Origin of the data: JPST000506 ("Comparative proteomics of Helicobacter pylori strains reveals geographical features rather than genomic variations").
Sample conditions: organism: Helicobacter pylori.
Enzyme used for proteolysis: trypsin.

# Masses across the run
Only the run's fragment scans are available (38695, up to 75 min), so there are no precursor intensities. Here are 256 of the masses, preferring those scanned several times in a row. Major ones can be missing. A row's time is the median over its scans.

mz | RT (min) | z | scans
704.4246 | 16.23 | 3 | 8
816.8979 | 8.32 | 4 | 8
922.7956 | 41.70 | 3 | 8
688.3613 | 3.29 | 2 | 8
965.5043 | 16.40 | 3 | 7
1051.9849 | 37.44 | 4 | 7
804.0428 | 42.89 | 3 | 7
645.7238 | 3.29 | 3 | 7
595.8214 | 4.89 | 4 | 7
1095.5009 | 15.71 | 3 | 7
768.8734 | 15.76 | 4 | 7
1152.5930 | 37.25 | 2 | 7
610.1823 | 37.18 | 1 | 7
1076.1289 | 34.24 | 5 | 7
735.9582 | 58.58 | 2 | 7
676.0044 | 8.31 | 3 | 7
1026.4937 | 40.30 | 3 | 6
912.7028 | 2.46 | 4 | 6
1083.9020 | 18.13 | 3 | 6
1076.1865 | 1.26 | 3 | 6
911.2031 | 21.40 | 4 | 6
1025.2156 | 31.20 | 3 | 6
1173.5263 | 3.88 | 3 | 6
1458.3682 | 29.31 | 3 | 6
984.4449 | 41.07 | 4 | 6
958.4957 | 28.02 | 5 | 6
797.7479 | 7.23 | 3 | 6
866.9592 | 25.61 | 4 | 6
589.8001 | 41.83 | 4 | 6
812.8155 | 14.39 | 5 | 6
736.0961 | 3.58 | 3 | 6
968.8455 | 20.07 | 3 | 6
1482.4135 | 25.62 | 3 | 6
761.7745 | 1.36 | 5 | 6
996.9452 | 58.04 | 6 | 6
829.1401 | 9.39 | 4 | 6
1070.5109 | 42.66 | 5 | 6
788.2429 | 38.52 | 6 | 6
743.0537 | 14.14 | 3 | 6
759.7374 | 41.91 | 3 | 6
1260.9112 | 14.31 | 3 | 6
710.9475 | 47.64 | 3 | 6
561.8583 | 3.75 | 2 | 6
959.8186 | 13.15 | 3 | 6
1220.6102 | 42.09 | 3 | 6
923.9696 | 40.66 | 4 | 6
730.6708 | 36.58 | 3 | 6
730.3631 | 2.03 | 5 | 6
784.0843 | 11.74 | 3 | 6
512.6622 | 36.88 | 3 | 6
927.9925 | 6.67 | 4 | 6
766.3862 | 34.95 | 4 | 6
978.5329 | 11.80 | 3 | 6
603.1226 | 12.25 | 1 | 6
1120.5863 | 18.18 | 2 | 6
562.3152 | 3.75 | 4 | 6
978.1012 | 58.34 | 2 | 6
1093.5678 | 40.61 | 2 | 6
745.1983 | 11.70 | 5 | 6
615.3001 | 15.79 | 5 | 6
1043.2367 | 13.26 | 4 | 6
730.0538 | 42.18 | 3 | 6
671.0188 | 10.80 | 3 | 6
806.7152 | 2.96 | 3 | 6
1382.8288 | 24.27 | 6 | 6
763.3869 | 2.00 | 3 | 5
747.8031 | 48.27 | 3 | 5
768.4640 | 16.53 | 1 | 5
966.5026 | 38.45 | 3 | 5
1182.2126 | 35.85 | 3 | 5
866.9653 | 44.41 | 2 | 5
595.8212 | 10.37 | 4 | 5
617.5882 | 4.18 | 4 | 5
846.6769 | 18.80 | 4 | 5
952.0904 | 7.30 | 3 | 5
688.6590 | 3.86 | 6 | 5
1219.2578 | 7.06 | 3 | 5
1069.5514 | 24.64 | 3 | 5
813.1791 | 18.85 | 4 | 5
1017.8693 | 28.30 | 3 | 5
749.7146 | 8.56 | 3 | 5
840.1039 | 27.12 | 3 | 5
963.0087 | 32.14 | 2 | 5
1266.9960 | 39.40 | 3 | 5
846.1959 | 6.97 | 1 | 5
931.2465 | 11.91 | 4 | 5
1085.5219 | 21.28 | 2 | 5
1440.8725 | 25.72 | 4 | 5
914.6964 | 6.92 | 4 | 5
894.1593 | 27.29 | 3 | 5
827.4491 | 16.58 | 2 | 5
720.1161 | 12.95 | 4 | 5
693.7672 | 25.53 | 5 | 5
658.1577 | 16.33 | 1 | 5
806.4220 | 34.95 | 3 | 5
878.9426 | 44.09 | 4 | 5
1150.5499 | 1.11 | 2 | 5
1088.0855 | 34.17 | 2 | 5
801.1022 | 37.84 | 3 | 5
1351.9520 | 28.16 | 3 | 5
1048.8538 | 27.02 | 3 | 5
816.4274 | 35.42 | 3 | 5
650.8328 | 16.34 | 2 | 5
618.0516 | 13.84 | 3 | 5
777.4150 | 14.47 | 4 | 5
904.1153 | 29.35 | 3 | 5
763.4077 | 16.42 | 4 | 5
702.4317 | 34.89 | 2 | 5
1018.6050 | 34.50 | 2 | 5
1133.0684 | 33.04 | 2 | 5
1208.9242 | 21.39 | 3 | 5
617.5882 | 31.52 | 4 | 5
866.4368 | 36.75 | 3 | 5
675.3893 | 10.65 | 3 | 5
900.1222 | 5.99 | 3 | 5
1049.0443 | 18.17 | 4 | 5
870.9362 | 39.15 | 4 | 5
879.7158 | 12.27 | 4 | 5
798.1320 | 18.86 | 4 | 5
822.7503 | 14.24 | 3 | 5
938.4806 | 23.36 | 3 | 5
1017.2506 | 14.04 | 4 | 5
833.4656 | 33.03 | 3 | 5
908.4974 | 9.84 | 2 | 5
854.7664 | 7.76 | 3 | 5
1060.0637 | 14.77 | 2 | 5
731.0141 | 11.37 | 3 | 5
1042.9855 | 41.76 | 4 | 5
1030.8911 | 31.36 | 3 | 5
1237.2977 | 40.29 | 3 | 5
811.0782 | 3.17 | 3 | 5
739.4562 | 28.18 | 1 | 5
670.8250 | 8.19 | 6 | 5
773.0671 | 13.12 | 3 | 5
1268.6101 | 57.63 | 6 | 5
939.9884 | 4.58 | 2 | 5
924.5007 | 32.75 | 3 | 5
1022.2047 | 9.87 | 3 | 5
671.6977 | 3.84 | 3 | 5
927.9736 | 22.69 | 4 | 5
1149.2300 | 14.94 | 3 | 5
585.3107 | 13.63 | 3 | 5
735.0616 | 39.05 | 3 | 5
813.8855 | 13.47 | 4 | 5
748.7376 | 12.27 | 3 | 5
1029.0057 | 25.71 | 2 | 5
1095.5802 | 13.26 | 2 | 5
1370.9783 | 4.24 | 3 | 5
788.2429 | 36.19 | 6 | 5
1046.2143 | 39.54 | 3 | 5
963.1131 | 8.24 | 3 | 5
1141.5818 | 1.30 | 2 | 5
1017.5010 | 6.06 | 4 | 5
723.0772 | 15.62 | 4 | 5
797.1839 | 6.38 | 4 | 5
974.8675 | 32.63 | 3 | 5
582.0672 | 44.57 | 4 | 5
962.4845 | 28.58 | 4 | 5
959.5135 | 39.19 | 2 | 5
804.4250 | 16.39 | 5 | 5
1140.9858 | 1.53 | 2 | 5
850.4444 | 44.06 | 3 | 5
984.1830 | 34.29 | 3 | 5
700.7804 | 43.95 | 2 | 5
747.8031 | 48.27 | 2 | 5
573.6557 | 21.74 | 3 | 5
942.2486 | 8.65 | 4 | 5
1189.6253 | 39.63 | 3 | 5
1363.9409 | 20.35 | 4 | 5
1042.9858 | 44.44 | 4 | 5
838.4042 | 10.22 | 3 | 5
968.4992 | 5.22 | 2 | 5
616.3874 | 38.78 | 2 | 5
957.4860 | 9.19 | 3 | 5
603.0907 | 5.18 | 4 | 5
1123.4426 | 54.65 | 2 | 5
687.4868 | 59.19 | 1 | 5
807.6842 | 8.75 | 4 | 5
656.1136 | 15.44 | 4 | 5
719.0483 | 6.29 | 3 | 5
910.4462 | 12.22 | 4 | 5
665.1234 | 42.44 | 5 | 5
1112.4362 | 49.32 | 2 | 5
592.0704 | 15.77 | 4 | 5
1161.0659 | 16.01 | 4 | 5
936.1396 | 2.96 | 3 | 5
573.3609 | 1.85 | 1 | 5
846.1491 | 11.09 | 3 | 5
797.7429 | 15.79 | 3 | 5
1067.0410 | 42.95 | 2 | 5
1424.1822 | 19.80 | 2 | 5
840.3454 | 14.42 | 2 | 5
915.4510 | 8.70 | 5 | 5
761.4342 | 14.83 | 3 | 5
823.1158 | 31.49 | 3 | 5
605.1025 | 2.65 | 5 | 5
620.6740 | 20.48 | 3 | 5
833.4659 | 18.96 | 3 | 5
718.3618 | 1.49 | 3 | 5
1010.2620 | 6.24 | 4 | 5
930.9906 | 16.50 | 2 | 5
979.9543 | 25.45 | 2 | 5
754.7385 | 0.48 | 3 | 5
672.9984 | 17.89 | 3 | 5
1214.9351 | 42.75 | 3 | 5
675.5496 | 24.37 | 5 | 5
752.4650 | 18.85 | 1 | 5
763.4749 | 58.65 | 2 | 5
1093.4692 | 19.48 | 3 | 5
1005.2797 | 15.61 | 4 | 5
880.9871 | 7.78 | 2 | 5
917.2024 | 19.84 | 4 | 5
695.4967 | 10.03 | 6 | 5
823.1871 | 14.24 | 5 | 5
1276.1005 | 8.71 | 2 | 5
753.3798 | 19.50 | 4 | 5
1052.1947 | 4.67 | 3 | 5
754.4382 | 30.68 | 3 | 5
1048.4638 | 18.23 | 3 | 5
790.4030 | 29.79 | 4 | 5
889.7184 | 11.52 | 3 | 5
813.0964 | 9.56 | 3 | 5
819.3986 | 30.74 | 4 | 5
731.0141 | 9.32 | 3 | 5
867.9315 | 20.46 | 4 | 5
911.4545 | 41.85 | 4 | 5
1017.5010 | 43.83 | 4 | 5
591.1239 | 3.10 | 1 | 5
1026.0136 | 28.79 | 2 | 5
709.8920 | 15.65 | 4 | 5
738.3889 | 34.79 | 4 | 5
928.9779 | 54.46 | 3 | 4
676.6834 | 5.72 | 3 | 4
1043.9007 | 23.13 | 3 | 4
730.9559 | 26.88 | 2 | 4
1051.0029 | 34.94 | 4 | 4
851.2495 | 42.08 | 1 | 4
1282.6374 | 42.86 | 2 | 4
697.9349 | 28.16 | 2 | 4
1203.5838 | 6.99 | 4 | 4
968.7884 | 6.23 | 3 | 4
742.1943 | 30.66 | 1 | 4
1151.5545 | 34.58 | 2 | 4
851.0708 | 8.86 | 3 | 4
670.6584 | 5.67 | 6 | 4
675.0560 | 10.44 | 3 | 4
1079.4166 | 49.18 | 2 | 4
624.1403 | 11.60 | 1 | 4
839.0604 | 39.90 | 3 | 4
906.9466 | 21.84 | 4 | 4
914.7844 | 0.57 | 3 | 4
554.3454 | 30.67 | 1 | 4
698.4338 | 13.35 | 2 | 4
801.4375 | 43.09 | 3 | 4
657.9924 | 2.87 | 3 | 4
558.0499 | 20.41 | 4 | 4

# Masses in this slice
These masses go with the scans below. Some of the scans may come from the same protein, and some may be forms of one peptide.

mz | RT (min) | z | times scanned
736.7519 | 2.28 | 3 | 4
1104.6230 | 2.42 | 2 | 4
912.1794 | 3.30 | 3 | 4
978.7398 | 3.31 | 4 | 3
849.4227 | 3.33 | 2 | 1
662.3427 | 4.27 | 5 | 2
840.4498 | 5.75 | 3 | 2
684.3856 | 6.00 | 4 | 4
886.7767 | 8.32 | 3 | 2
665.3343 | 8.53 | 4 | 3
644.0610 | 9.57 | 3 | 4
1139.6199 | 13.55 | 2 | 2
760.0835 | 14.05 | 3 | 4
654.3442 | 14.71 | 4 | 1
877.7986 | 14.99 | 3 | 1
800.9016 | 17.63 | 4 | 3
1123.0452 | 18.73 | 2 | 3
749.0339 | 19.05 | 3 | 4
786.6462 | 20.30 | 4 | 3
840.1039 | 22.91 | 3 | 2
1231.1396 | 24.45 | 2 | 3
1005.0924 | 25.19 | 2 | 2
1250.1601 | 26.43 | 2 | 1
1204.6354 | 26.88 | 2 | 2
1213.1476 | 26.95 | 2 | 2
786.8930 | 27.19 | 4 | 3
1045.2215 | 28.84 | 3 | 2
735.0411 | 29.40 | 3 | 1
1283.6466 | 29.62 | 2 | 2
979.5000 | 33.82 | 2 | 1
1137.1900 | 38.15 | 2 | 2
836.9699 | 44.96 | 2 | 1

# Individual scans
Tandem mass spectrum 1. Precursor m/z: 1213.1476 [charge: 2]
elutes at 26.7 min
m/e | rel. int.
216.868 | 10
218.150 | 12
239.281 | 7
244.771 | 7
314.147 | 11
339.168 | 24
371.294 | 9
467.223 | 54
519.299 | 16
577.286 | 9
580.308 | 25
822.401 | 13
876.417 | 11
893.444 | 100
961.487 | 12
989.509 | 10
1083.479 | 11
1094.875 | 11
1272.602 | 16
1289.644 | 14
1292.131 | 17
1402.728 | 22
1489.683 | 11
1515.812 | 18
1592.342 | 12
What each peak is:
  218.15 y2
  519.30 y5
  961.49 y9
  1289.64 y12
  1402.73 y13
  1515.81 y14
  1272.60 y12-NH3
  339.17 b3-NH3
  467.22 b4-NH3
  580.31 b5-NH3
  822.40 b7-NH3
  893.44 b8-NH3
  314.15 int NQA
Best hit: QNIQLNQALIQSLENAQGLMAK 0.90

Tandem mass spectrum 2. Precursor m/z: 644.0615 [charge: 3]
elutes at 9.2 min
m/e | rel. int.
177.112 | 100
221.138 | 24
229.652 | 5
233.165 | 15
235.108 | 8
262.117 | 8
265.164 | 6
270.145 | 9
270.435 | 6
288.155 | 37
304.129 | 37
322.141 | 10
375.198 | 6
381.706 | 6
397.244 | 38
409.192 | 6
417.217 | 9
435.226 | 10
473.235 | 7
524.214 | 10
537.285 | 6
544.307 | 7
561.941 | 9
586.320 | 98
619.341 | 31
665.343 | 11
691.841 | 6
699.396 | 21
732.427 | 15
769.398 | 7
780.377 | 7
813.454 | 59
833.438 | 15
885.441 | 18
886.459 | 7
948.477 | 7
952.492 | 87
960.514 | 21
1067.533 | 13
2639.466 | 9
What each peak is: none made
Best hit: no reliable match

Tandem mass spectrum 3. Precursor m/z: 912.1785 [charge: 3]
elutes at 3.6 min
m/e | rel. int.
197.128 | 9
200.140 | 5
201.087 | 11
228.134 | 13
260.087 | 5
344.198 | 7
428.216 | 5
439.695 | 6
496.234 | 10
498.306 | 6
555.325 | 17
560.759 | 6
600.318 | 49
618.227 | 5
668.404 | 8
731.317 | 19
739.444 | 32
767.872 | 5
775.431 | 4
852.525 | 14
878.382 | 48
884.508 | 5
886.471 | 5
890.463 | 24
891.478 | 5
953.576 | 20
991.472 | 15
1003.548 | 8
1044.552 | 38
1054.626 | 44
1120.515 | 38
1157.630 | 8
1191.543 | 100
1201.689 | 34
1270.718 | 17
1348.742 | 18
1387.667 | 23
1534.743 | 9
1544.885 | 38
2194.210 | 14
What each peak is:
  600.32 y5
  886.47 y8
  1044.55 y10
  1157.63 y11
  1270.72 y12
  884.51 y17(2+)
  2194.21 y21
  201.09 b2
  428.22 b4
Best hit: EALNIAQNLGLDLVLISASAKPPVC[Carbamidomethyl]K 0.90
Likely co-fragmented peptide: REGC[Carbamidomethyl]DLFIEAPVFFTTIALGHTIK, 3+, precursor 912.48. Ions: y4 498.31, y5 555.33, b5 618.23, b6 731.32, y7 739.44, y8 852.53, b7 878.38, y9 953.58, b8 991.47, y10 1054.63, b9 1120.52, b10 1191.54, y11 1201.69, b12 1387.67, b13 1534.74, y14 1544.89

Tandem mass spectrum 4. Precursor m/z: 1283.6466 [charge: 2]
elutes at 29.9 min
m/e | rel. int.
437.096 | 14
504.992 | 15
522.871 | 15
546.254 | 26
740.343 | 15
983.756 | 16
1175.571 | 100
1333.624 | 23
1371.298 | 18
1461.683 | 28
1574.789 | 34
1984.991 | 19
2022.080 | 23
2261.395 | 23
What each peak is:
  1175.57 y9
  1333.62 y11
  1461.68 y12
  1574.79 y13
  546.25 b5
Best hit: SDPFVGLYLLQSAPSEYFYTLR 0.60

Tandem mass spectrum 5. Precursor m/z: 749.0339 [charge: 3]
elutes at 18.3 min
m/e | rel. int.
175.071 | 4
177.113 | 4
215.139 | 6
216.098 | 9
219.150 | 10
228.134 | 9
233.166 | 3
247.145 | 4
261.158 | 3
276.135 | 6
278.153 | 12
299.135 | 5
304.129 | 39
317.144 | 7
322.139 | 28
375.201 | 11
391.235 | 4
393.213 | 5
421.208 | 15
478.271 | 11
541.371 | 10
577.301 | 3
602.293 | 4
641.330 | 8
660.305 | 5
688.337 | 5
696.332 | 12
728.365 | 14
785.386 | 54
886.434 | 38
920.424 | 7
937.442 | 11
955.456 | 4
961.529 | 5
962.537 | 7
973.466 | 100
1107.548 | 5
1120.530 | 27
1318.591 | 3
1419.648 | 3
What each peak is:
  278.15 y2
  391.24 y3
  478.27 y4
  641.33 y5
  728.37 y6
  785.39 y7
  886.43 y8
  973.47 y9
  1120.53 y10
  175.07 b2
  322.14 b3
  421.21 b4
  696.33 b6
  955.46 y9-H2O
  602.29 y11-H2O(2+)
  1318.59 y12-NH3
  1419.65 y13-NH3
  304.13 b3-H2O
  1107.55 b10-H2O
  393.21 a4
  215.14 int LT
  216.10 int TN
  219.15 int FV-CO
  228.13 int VQ
  233.17 int FL-CO
  247.15 int FV
  261.16 int FL
  276.14 int QF
  299.14 int TNT-H2O
  317.14 int TNT
  375.20 int FVQ
Best hit: SSFVQFLTNTFSTGSYSLMK 0.99

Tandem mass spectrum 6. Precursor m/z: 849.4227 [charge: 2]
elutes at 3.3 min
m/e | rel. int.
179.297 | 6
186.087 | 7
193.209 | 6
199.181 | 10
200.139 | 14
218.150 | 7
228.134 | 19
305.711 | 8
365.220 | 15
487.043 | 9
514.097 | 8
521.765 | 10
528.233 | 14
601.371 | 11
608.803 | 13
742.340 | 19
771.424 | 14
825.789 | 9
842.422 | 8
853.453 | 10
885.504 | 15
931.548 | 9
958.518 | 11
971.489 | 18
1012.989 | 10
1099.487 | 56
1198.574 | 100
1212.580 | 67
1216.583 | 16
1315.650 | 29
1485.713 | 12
What each peak is: none made
Best hit: unassigned

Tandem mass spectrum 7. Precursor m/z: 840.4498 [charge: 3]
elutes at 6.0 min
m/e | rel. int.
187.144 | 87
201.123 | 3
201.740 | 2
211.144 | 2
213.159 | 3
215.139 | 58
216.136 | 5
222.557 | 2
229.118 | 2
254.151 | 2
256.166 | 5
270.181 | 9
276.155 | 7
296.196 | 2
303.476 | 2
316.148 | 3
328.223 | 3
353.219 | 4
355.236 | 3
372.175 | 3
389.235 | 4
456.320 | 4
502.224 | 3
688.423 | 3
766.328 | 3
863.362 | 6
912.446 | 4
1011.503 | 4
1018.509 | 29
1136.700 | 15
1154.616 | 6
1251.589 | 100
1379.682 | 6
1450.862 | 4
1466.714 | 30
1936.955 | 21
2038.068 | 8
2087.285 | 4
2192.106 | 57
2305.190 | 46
What each peak is:
  276.16 y2
  389.24 y3
  1251.59 y10
  1379.68 y11
  1466.71 y12
  912.45 y15(2+)
  1936.96 y16
  1018.51 y17(2+)
  2192.11 y19
  2305.19 y20
  215.14 b2
  328.22 b3
  187.14 a2
  201.12 int EV-CO
  213.16 int VL
  229.12 int EV
  256.17 int GVV
  270.18 int LGV
  316.15 int EVS
  372.18 int LEE
Best hit: TLLGVVLEEVSKPSFEC[Carbamidomethyl]LELEK 0.90

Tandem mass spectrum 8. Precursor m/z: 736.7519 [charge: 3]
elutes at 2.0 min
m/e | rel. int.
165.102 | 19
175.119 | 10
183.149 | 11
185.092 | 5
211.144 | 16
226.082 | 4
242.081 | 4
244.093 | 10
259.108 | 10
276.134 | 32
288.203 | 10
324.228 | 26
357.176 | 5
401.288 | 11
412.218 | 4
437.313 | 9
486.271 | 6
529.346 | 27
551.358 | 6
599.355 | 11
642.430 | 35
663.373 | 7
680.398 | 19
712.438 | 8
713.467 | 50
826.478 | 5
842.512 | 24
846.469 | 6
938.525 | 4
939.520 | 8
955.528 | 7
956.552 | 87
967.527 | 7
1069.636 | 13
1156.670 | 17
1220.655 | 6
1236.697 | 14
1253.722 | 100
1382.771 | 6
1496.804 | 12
What each peak is:
  175.12 y1
  288.20 y2
  401.29 y3
  529.35 y4
  642.43 y5
  713.47 y6
  842.51 y7
  956.55 y8
  1069.64 y9
  1156.67 y10
  1253.72 y11
  1382.77 y12
  1496.80 y13
  276.13 b2
  486.27 b4
  599.36 b5
  712.44 b6
  826.48 b7
  955.53 b8
  939.52 y8-NH3
  1236.70 y11-NH3
  259.11 b2-NH3
  183.15 int PI-CO
  185.09 int PS
  211.14 int PI
  226.08 int NE-H2O
  244.09 int NE
  324.23 int PIL
  357.18 int LNE
  412.22 int PSIN
  437.31 int PILL
  551.36 int PILLN
  680.40 int PILLNE
Best hit: FQPILLNEPSINEALQILR 0.99

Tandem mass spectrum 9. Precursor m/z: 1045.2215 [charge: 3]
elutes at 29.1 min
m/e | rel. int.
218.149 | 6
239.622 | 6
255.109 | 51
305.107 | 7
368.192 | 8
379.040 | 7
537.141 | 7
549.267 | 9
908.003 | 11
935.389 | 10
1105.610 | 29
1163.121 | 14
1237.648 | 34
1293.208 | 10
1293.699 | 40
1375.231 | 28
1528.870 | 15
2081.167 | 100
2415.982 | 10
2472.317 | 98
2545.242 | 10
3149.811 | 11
What each peak is:
  218.15 y2
  1528.87 y13
  2081.17 y19
  1105.61 y20(2+)
  1163.12 y21(2+)
  2472.32 y22
  1293.21 y23(2+)
  549.27 b5
  255.11 b3-H2O
  368.19 b4-H2O
Best hit: NASLYLFDEPVAGIDPIAREEIFELIAK 0.90

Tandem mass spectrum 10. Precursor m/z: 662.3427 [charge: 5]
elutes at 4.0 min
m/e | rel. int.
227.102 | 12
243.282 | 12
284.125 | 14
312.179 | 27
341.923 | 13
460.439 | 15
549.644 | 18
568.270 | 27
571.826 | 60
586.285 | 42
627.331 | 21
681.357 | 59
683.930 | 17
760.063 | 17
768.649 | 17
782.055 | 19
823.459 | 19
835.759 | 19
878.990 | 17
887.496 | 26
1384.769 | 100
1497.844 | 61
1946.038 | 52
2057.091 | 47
What each peak is: none made
Best hit: no confident match

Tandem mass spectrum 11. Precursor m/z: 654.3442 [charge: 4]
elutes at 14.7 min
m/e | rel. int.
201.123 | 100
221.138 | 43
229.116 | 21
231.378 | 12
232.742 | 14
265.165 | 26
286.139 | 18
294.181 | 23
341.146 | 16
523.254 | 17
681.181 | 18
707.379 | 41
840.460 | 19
What each peak is:
  294.18 y2
  523.25 y4
  707.38 y6
  229.12 b2
  286.14 b3
  201.12 a2
  341.15 int NPE
Best hit: DLGINPEWISKIENLNAALNDFK 0.60

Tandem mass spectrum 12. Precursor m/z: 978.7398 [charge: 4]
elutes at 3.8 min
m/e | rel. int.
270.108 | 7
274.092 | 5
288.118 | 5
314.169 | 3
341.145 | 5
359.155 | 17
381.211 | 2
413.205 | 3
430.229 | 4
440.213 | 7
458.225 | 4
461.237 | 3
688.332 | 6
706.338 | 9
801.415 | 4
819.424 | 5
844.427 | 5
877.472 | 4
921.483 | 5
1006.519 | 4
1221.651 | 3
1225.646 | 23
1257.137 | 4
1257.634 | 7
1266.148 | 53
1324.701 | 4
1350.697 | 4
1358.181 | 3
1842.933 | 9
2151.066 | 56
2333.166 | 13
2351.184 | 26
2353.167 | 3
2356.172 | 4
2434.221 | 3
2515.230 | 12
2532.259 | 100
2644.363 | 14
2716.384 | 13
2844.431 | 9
What each peak is: none made
Best hit: no confident match

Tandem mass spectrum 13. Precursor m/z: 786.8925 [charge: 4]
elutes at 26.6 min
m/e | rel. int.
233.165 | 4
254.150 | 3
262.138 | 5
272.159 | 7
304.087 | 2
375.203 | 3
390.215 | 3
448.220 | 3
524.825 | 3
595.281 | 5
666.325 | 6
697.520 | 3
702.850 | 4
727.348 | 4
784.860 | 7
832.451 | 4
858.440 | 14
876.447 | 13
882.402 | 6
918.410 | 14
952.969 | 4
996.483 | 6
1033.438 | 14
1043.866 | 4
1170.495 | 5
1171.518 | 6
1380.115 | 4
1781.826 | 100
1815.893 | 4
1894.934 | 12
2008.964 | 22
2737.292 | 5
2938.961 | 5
What each peak is:
  262.14 y2
  448.22 y3
  595.28 y4
  666.33 y5
  918.41 y7
  1033.44 y8
  1170.50 y9
  727.35 y12(2+)
  784.86 y13(2+)
  1781.83 y16
  2008.96 y18
  272.16 b3
  876.45 b9
  882.40 y16-H2O(2+)
  254.15 b3-H2O
  858.44 b9-H2O
  375.20 int FLN
Best hit: VATLTDFGAFLNLGGVDGLLHN[Deamidated]HDAFWDK 0.98

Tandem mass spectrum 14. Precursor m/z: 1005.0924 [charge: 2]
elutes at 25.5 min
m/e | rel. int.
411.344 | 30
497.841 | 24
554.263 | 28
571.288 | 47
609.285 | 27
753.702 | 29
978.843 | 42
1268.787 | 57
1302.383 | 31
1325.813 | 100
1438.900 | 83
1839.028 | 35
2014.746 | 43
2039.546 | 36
What each peak is:
  1268.79 y12
  1325.81 y13
  1438.90 y14
  571.29 b5
  554.26 b5-NH3
Best hit: SQQNILGIINTIGLGNILK 0.60

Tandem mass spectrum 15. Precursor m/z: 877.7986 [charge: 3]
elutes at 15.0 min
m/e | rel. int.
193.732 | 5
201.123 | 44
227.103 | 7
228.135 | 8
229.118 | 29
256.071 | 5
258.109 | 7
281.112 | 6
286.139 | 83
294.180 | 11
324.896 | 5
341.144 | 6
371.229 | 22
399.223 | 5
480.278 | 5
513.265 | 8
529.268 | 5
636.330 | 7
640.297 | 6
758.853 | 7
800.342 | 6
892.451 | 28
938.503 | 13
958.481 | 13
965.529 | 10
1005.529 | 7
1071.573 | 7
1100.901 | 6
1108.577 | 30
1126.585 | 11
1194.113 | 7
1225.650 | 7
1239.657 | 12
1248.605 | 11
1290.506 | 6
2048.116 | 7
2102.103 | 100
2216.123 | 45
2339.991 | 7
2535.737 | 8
What each peak is:
  294.18 y2
  636.33 y5
  892.45 y8
  1005.53 y9
  1248.61 y11
  938.50 y16(2+)
  229.12 b2
  286.14 b3
  399.22 b4
  513.27 b5
  201.12 a2
  371.23 a4
Best hit: DLGINLEWISKIENLNAALNDFK with an M+1 precursor 0.90

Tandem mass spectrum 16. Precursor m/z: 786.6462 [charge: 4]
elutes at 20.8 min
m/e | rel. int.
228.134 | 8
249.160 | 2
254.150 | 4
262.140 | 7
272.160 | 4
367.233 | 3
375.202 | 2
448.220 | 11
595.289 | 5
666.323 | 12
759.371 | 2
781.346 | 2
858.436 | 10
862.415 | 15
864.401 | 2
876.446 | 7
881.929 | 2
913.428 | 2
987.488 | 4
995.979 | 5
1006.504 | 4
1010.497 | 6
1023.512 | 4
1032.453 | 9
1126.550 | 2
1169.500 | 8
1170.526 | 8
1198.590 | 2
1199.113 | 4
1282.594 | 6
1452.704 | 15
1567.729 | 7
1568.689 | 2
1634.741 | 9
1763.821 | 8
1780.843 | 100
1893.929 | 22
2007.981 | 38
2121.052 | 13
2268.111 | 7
Against scan 13, the neutral mass is about 0.99 Da lighter. The peaks in common include that scan's b3, b9, y2, y3, y4 and y5. Moved by the same mass: that scan's y8 to 1032.45, y9 to 1169.50, y16 to 1780.84, y18 to 2007.98.
What each peak is:
  262.14 y2
  448.22 y3
  595.29 y4
  666.32 y5
  781.35 y6
  1032.45 y8
  1169.50 y9
  1282.59 y10
  1452.70 y12
  1567.73 y13
  862.42 y15(2+)
  1780.84 y16
  1893.93 y17
  2007.98 y18
  2121.05 y19
  2268.11 y20
  1198.59 y22(2+)
  272.16 b3
  876.45 b9
  1023.51 b10
  1763.82 y16-NH3
  881.93 y16-H2O(2+)
  995.98 y18-NH3(2+)
  254.15 b3-H2O
  367.23 b4-H2O
  858.44 b9-H2O
  228.13 int LN
  375.20 int FLN
Best hit: VATLTDFGAFLNLGGVDGLLHNHDAFWDK 0.99

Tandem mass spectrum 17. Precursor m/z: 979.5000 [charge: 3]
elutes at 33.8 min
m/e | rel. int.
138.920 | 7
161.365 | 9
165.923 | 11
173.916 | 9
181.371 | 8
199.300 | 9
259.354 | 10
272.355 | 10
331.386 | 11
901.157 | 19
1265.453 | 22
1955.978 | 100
What each peak is: none made
Best hit: no peptide assigned

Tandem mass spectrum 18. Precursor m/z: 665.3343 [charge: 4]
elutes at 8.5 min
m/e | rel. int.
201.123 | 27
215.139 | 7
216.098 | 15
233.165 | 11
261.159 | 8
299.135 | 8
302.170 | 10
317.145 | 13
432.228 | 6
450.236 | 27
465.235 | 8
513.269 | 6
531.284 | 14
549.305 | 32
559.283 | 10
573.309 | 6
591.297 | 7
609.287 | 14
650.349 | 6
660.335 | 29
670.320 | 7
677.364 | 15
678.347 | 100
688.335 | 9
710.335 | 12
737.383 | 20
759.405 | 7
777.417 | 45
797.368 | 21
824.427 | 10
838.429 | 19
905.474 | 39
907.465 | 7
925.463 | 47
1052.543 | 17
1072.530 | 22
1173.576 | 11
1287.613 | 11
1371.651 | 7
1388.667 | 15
What each peak is:
  531.28 b5
  678.35 b6
  777.42 b7
  905.47 b8
  1052.54 b9
  513.27 b5-H2O
  660.34 b6-H2O
  759.41 b7-H2O
  201.12 a2
  650.35 a6
  215.14 int LT
  216.10 int TN
  233.17 int FL-CO
  261.16 int FL
  299.14 int TNT-H2O
  317.15 int TNT
  450.24 int KSSF
Best hit: DIKSSFVQFLTNTFSTGSYQLM[Oxidation]K 0.60

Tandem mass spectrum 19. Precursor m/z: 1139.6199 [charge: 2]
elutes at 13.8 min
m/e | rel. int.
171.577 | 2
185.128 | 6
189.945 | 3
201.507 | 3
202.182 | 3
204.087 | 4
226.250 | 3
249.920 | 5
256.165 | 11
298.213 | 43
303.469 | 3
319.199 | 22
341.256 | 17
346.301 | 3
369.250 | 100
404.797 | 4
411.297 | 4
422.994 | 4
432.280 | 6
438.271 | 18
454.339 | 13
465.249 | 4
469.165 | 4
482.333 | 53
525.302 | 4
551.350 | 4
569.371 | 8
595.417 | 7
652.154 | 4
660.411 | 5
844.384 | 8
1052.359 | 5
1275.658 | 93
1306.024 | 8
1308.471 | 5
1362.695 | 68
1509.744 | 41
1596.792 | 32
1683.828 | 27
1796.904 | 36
What each peak is:
  319.20 y3
  432.28 y4
  1275.66 y11
  1362.70 y12
  1509.74 y13
  1596.79 y14
  1683.83 y15
  1796.90 y16
  185.13 b2
  298.21 b3
  369.25 b4
  482.33 b5
  595.42 b6
  341.26 a4
  454.34 a5
  256.17 int ALA
  411.30 int LAIL
Best hit: IALAILSSFSPNEFENIIATK 0.99

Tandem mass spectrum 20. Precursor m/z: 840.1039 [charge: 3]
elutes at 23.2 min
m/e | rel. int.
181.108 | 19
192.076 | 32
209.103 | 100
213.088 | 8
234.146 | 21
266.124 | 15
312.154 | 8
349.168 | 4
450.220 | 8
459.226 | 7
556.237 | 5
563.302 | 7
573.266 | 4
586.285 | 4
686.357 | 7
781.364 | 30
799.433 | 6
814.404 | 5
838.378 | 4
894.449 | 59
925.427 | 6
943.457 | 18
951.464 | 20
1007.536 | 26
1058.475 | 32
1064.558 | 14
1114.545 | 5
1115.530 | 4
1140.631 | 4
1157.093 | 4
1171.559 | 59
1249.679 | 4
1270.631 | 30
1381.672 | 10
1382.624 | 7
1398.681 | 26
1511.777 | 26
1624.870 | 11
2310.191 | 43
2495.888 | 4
What each peak is:
  234.15 y2
  349.17 y3
  450.22 y4
  563.30 y5
  814.40 y7
  943.46 y8
  1058.48 y9
  1171.56 y10
  586.29 y10(2+)
  1270.63 y11
  1398.68 y12
  1511.78 y13
  1624.87 y14
  2310.19 y20
  209.10 b2
  781.36 b7
  894.45 b8
  1007.54 b9
  925.43 y8-H2O
  1381.67 y12-NH3
  181.11 a2
  213.09 int PD
  312.15 int PDV
  459.23 int PDVF
  573.27 int PDVFN
Best hit: AHPDVFNLLLQVLDEGH[Carbamidomethyl]LTDSK 0.70

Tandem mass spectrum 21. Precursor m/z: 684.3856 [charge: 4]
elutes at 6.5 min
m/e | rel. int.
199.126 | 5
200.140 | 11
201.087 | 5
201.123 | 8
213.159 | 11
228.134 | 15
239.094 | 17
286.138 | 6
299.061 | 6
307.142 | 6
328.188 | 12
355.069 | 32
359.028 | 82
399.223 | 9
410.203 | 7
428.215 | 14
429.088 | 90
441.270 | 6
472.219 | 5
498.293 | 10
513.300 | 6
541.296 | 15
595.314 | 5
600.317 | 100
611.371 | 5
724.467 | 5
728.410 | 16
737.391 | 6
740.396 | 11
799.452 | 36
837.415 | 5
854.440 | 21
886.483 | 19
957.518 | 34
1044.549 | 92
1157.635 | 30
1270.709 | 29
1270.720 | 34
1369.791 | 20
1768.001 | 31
The same neutral mass as scan 3, at another charge, but 3 min later. Recurring here: scan 3's b2, b4, y5, y8, y10, y11 and y12.
What each peak is:
  307.14 y2
  600.32 y5
  728.41 y6
  799.45 y7
  886.48 y8
  957.52 y9
  1044.55 y10
  1157.64 y11
  1270.72 y12
  1369.79 y13
  1768.00 y17
  201.09 b2
  428.22 b4
  541.30 b5
  740.40 b7
  854.44 b8
  410.20 b4-H2O
  595.31 b6-NH3
  837.42 b8-NH3
  513.30 a5
  200.14 int AK
  201.12 int IS
  213.16 int LV
  228.13 int LN
  286.14 int GLD
  328.19 int DLV
  399.22 int LGLD
  441.27 int LDLV
Best hit: EALNIAQNLGLDLVLISASAKPPVC[Carbamidomethyl]K 0.99

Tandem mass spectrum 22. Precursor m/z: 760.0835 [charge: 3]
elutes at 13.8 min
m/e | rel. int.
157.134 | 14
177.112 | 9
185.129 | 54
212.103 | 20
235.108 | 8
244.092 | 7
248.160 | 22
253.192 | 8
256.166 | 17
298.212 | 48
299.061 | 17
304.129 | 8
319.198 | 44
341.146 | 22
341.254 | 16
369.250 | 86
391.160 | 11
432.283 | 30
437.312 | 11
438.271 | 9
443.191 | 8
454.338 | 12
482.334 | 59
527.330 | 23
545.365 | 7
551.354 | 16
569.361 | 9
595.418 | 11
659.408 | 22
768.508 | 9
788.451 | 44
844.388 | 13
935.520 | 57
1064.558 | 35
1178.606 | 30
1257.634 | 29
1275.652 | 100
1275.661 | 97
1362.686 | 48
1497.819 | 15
Same neutral mass as scan 19, at another charge and at about the same time. The peaks in common include that scan's b3, b4, b5, b6, y3, y4, y11 and y12.
What each peak is:
  248.16 y2
  319.20 y3
  432.28 y4
  545.37 y5
  659.41 y6
  788.45 y7
  935.52 y8
  1064.56 y9
  1178.61 y10
  1275.66 y11
  1362.69 y12
  185.13 b2
  298.21 b3
  369.25 b4
  482.33 b5
  595.42 b6
  157.13 a2
  341.25 a4
  454.34 a5
  212.10 int PN
  235.11 int SF
  244.09 int NE
  256.17 int ALA
  341.15 int PNE
  391.16 int NEF
Best hit: IALAILSSFSPNEFENIIATK 0.99

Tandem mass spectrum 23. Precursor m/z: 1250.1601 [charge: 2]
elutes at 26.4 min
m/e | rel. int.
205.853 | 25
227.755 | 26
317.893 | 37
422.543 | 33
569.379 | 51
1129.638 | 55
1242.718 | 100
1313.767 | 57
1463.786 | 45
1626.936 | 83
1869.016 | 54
What each peak is:
  569.38 y5
  1129.64 y10
  1242.72 y11
  1313.77 y12
  1626.94 y15
  1869.02 y17
Best hit: YAYTELEALEAINEIGFPAIIR with an M+3 precursor 0.90

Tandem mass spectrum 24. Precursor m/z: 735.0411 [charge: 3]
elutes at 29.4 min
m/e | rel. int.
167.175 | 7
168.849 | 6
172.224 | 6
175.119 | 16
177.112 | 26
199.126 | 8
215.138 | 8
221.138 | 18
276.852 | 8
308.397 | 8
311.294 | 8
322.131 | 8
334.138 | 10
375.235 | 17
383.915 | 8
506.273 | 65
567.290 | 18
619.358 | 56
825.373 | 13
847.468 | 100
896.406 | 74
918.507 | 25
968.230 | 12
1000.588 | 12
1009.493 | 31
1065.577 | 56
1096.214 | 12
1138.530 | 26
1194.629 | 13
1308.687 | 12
What each peak is:
  175.12 y1
  375.24 y3
  506.27 y4
  619.36 y5
  847.47 y7
  918.51 y8
  1065.58 y9
  1194.63 y10
  567.29 b5
  825.37 b7
  896.41 b8
  1009.49 b9
  1138.53 b10
  334.14 int FAD
Best hit: TTHNIEEAIEFADILMSLR 0.99

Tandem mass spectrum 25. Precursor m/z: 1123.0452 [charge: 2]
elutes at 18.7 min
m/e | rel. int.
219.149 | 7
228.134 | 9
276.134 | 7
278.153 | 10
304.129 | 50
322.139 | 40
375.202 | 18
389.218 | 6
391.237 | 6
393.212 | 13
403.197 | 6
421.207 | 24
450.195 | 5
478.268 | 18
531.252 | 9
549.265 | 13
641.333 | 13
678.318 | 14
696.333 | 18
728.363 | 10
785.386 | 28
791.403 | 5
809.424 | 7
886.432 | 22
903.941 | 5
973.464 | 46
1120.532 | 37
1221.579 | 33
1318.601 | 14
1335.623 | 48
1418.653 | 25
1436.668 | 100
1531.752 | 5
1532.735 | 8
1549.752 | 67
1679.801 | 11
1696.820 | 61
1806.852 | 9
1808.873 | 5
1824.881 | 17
The same neutral mass as scan 5, at another charge and at about the same time. Shared peaks include that scan's y3, y4, y5, y6, y7, y8, y9 and y10.
What each peak is:
  278.15 y2
  391.24 y3
  478.27 y4
  641.33 y5
  728.36 y6
  785.39 y7
  886.43 y8
  973.46 y9
  1120.53 y10
  1221.58 y11
  1335.62 y12
  1436.67 y13
  1549.75 y14
  1696.82 y15
  1824.88 y16
  322.14 b3
  421.21 b4
  549.27 b5
  696.33 b6
  809.42 b7
  1318.60 y12-NH3
  1418.65 y13-H2O
  1531.75 y14-H2O
  1532.74 y14-NH3
  1679.80 y15-NH3
  903.94 y16-H2O(2+)
  304.13 b3-H2O
  403.20 b4-H2O
  531.25 b5-H2O
  678.32 b6-H2O
  791.40 b7-H2O
  393.21 a4
  228.13 int VQ
  276.13 int QF
  375.20 int FVQ
  389.22 int QFL
  450.20 int NTFS
Best hit: SSFVQFLTNTFSTGSYSLMK 0.99

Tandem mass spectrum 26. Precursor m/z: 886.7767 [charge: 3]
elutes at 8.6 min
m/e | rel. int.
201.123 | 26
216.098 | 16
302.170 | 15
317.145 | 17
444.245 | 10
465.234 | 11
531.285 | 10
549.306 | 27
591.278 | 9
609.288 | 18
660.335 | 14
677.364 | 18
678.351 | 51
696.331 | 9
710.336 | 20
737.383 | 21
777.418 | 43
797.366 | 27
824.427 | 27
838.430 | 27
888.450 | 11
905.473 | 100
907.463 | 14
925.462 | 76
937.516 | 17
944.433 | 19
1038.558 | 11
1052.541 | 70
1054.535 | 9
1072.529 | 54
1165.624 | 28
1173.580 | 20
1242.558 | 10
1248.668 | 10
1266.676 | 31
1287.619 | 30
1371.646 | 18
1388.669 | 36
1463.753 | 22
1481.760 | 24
What each peak is:
  444.25 b4
  531.29 b5
  678.35 b6
  777.42 b7
  905.47 b8
  1052.54 b9
  1165.62 b10
  1266.68 b11
  1481.76 b13
  660.34 b6-H2O
  888.45 b8-NH3
  1248.67 b11-H2O
  1463.75 b13-H2O
  201.12 a2
  216.10 int TN
  317.15 int TNT
Best hit: DIKSSFVQFLTNTFSTGSYQLM[Oxidation]K 0.90

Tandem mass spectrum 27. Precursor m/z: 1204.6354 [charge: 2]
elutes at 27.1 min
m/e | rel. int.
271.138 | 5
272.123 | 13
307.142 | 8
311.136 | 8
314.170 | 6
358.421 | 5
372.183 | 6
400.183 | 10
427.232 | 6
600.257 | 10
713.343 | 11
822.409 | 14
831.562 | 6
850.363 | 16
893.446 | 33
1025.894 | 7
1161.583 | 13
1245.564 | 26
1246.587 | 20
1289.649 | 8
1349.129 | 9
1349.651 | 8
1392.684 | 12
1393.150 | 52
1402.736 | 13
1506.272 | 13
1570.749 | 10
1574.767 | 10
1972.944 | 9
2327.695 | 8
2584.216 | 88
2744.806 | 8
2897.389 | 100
What each peak is:
  1161.58 y11
  1289.65 y12
  1402.74 y13
  822.41 b7
  893.45 b8
Best hit: [Gln->pyro-Glu]-QNIQLNQALIQSLENAQGLMAK 0.60

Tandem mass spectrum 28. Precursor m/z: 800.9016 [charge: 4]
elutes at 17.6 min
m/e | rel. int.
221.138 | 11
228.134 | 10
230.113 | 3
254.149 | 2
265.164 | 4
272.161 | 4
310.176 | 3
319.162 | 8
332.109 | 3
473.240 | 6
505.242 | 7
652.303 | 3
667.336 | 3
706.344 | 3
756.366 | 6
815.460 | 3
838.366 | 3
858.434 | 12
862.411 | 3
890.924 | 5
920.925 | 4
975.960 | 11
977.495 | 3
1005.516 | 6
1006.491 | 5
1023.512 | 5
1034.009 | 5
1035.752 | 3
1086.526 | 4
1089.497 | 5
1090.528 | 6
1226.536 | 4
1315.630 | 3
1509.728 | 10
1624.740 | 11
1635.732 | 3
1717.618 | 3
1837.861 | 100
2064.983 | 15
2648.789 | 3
Against scan 16, the neutral mass is about 57.02 Da heavier. The peaks in common include scan 16's b3 and b10. Shifted by that mass: scan 16's y2 to 319.16, y3 to 505.24, y4 to 652.30, y6 to 838.37, y9 to 1226.54.
What each peak is:
  319.16 y2
  505.24 y3
  652.30 y4
  838.37 y6
  1226.54 y9
  1509.73 y12
  1624.74 y13
  862.41 y14(2+)
  890.92 y15(2+)
  1837.86 y16
  975.96 y17(2+)
  2064.98 y18
  272.16 b3
  1023.51 b10
  254.15 b3-H2O
  858.43 b9-H2O
  1005.52 b10-H2O
  228.13 int LN
Best hit: VATLTDFGAFLNLGGVDGLLHNHDAFWD[Carbamidomethyl]K 0.55 / VATLTDFGAFLNLGGVDGLLHNHDAFWDK[Carbamidomethyl] 0.20

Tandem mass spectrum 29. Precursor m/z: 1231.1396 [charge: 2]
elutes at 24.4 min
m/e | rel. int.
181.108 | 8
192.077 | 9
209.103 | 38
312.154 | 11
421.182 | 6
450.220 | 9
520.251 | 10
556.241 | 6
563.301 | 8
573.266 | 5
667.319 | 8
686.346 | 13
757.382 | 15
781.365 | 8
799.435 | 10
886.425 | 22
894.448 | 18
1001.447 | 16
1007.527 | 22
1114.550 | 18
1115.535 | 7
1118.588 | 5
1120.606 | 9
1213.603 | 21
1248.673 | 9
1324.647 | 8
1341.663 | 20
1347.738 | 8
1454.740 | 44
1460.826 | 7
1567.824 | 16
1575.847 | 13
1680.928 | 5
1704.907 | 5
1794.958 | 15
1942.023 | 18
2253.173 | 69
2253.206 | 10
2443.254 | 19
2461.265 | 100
What each peak is:
  450.22 y4
  563.30 y5
  757.38 y7
  886.43 y8
  1001.45 y9
  1114.55 y10
  1213.60 y11
  1341.66 y12
  1454.74 y13
  1567.82 y14
  1680.93 y15
  1794.96 y16
  1942.02 y17
  2253.17 y20
  209.10 b2
  421.18 b4
  520.25 b5
  667.32 b6
  781.37 b7
  894.45 b8
  1007.53 b9
  1120.61 b10
  1248.67 b11
  1347.74 b12
  1460.83 b13
  1575.85 b14
  1704.91 b15
  1324.65 y12-NH3
  1118.59 y20-NH3(2+)
  181.11 a2
  2461.27 precursor
  312.15 int PDV
  573.27 int PDVFN
  686.35 int PDVFNL
Best hit: AHPDVFNLLLQVLDEGHLTDSK 0.99

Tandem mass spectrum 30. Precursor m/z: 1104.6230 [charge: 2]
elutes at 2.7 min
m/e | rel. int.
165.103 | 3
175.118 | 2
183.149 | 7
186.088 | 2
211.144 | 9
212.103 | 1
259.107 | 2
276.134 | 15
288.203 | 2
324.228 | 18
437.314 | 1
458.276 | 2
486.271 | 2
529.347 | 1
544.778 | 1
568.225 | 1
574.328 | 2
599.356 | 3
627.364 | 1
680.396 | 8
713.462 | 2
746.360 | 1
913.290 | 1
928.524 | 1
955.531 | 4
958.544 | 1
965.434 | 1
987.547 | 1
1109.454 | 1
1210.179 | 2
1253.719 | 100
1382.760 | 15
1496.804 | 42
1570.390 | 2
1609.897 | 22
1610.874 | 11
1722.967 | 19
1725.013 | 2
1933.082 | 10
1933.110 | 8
The same neutral mass as scan 8, at another charge. Shared peaks include that scan's b8, y1, y2, y4, y6, y11, y12 and y13.
What each peak is:
  175.12 y1
  288.20 y2
  529.35 y4
  713.46 y6
  1253.72 y11
  627.36 y11(2+)
  1382.76 y12
  1496.80 y13
  1609.90 y14
  1722.97 y15
  1933.11 y17
  276.13 b2
  486.27 b4
  599.36 b5
  955.53 b8
  958.54 y17-NH3(2+)
  259.11 b2-NH3
  458.28 a4
  183.15 int PI-CO
  211.14 int PI
  324.23 int PIL
  437.31 int PILL
  680.40 int PILLNE
Best hit: FQPILLNEPSINEALQILR 0.99

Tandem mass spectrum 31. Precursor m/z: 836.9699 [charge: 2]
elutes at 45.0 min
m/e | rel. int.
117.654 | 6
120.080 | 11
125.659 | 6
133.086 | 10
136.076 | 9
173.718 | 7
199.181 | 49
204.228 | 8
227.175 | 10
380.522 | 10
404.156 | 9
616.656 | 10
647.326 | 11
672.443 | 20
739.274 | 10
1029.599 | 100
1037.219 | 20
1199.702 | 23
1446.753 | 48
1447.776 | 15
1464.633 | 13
What each peak is:
  672.44 y6
  1029.60 y9
  1199.70 y11
  1446.75 y13
  227.18 b2
  199.18 a2
Best hit: LISC[Carbamidomethyl]GIDELLALISR 0.90

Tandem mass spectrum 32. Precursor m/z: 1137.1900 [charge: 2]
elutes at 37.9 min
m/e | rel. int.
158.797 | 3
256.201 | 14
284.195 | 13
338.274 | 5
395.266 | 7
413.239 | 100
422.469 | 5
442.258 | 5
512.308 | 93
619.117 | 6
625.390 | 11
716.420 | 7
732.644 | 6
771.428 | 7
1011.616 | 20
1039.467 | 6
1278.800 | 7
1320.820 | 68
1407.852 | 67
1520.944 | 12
What each peak is:
  716.42 y6
  1011.62 y9
  1320.82 y12
  1407.85 y13
  1520.94 y14
  284.20 b2
  413.24 b3
  512.31 b4
  625.39 b5
  256.20 a2
  395.27 int VPVV
Best hit: [Carbamidomethyl]-IIEVLQISPIVPVVVIEDIK 0.40

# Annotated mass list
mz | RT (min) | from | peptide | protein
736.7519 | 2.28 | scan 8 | FQPILLNEPSINEALQILR | clpB
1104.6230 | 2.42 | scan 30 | FQPILLNEPSINEALQILR | clpB
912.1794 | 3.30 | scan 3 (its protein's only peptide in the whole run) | EALNIAQNLGLDLVLISASAKPPVC[Carbamidomethyl]K | a variant or close relative of infC (rests on one peptide)
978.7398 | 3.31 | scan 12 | unassigned | -
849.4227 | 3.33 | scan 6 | unassigned | -
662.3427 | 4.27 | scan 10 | unassigned | -
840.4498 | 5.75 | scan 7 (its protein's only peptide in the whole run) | TLLGVVLEEVSKPSFEC[Carbamidomethyl]LELEK | priA (rests on one peptide)
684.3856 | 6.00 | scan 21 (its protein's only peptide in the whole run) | EALNIAQNLGLDLVLISASAKPPVC[Carbamidomethyl]K | a variant or close relative of infC (rests on one peptide)
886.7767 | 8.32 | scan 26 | DIKSSFVQFLTNTFSTGSYQLM[Oxidation]K | a variant or close relative of cagA
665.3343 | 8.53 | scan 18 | DIKSSFVQFLTNTFSTGSYQLM[Oxidation]K (uncertain) | a variant or close relative of cagA, if the peptide is right
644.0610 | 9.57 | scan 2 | unassigned | -
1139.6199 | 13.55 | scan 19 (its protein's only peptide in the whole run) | IALAILSSFSPNEFENIIATK | ruvA (rests on one peptide)
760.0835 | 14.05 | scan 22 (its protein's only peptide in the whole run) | IALAILSSFSPNEFENIIATK | ruvA (rests on one peptide)
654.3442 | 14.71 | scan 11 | DLGINPEWISKIENLNAALNDFK (uncertain) | a variant or close relative of cagA, if the peptide is right
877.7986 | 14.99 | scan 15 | DLGINLEWISKIENLNAALNDFK with an M+1 precursor | -
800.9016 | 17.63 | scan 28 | VATLTDFGAFLNLGGVDGLLHNHDAFWD[Carbamidomethyl]K (uncertain) | rpsA, if the peptide is right
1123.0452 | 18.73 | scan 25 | SSFVQFLTNTFSTGSYSLMK | cagA
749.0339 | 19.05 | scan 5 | SSFVQFLTNTFSTGSYSLMK | cagA
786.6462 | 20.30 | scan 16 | VATLTDFGAFLNLGGVDGLLHNHDAFWDK | rpsA
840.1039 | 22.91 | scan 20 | AHPDVFNLLLQVLDEGH[Carbamidomethyl]LTDSK (uncertain) | clpB, if the peptide is right
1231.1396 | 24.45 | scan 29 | AHPDVFNLLLQVLDEGHLTDSK | clpB
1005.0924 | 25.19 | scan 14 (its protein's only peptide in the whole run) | SQQNILGIINTIGLGNILK (uncertain) | OmpP1/FadL family transporter (A0AAW8XF02), if the peptide is right (rests on one peptide)
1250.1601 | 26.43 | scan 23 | YAYTELEALEAINEIGFPAIIR with an M+3 precursor | a variant or close relative of carB
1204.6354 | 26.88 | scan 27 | [Gln->pyro-Glu]-QNIQLNQALIQSLENAQGLMAK (uncertain) | clpB, if the peptide is right
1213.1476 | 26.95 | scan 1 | QNIQLNQALIQSLENAQGLMAK | clpB
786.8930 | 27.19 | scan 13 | VATLTDFGAFLNLGGVDGLLHN[Deamidated]HDAFWDK | rpsA
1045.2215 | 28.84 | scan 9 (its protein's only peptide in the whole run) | NASLYLFDEPVAGIDPIAREEIFELIAK | ABC transporter ATP-binding protein (A0AB73QMV4) (rests on one peptide)
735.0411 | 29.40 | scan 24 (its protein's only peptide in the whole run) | TTHNIEEAIEFADILMSLR | pyrB (rests on one peptide)
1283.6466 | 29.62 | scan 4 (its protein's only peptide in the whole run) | SDPFVGLYLLQSAPSEYFYTLR (uncertain) | PDZ domain-containing protein (A0AAW8XD69), if the peptide is right (rests on one peptide)
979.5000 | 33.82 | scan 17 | unassigned | -
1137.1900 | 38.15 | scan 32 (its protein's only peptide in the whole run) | [Carbamidomethyl]-IIEVLQISPIVPVVVIEDIK (only a guess) | a variant or close relative of 2-dehydro-3-deoxy-phosphogluconate aldolase (A0A7K1P1I2), if the peptide is right (rests on one peptide)
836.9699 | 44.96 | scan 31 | LISC[Carbamidomethyl]GIDELLALISR | HP_0117

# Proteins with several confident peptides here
- Scans 1, 8, 29 and 30: 3 peptides of Chaperone protein ClpB (clpB, P71404). These scans cover residues 81-102, 330-348 and 682-703 of its 856 residues. Scans 20 and 27 may belong here too.
- Scans 5, 25 and 26: 2 peptides of CagA (cagA, Q8KZI3) or of its close relatives. Scans 11 and 18 may belong here too.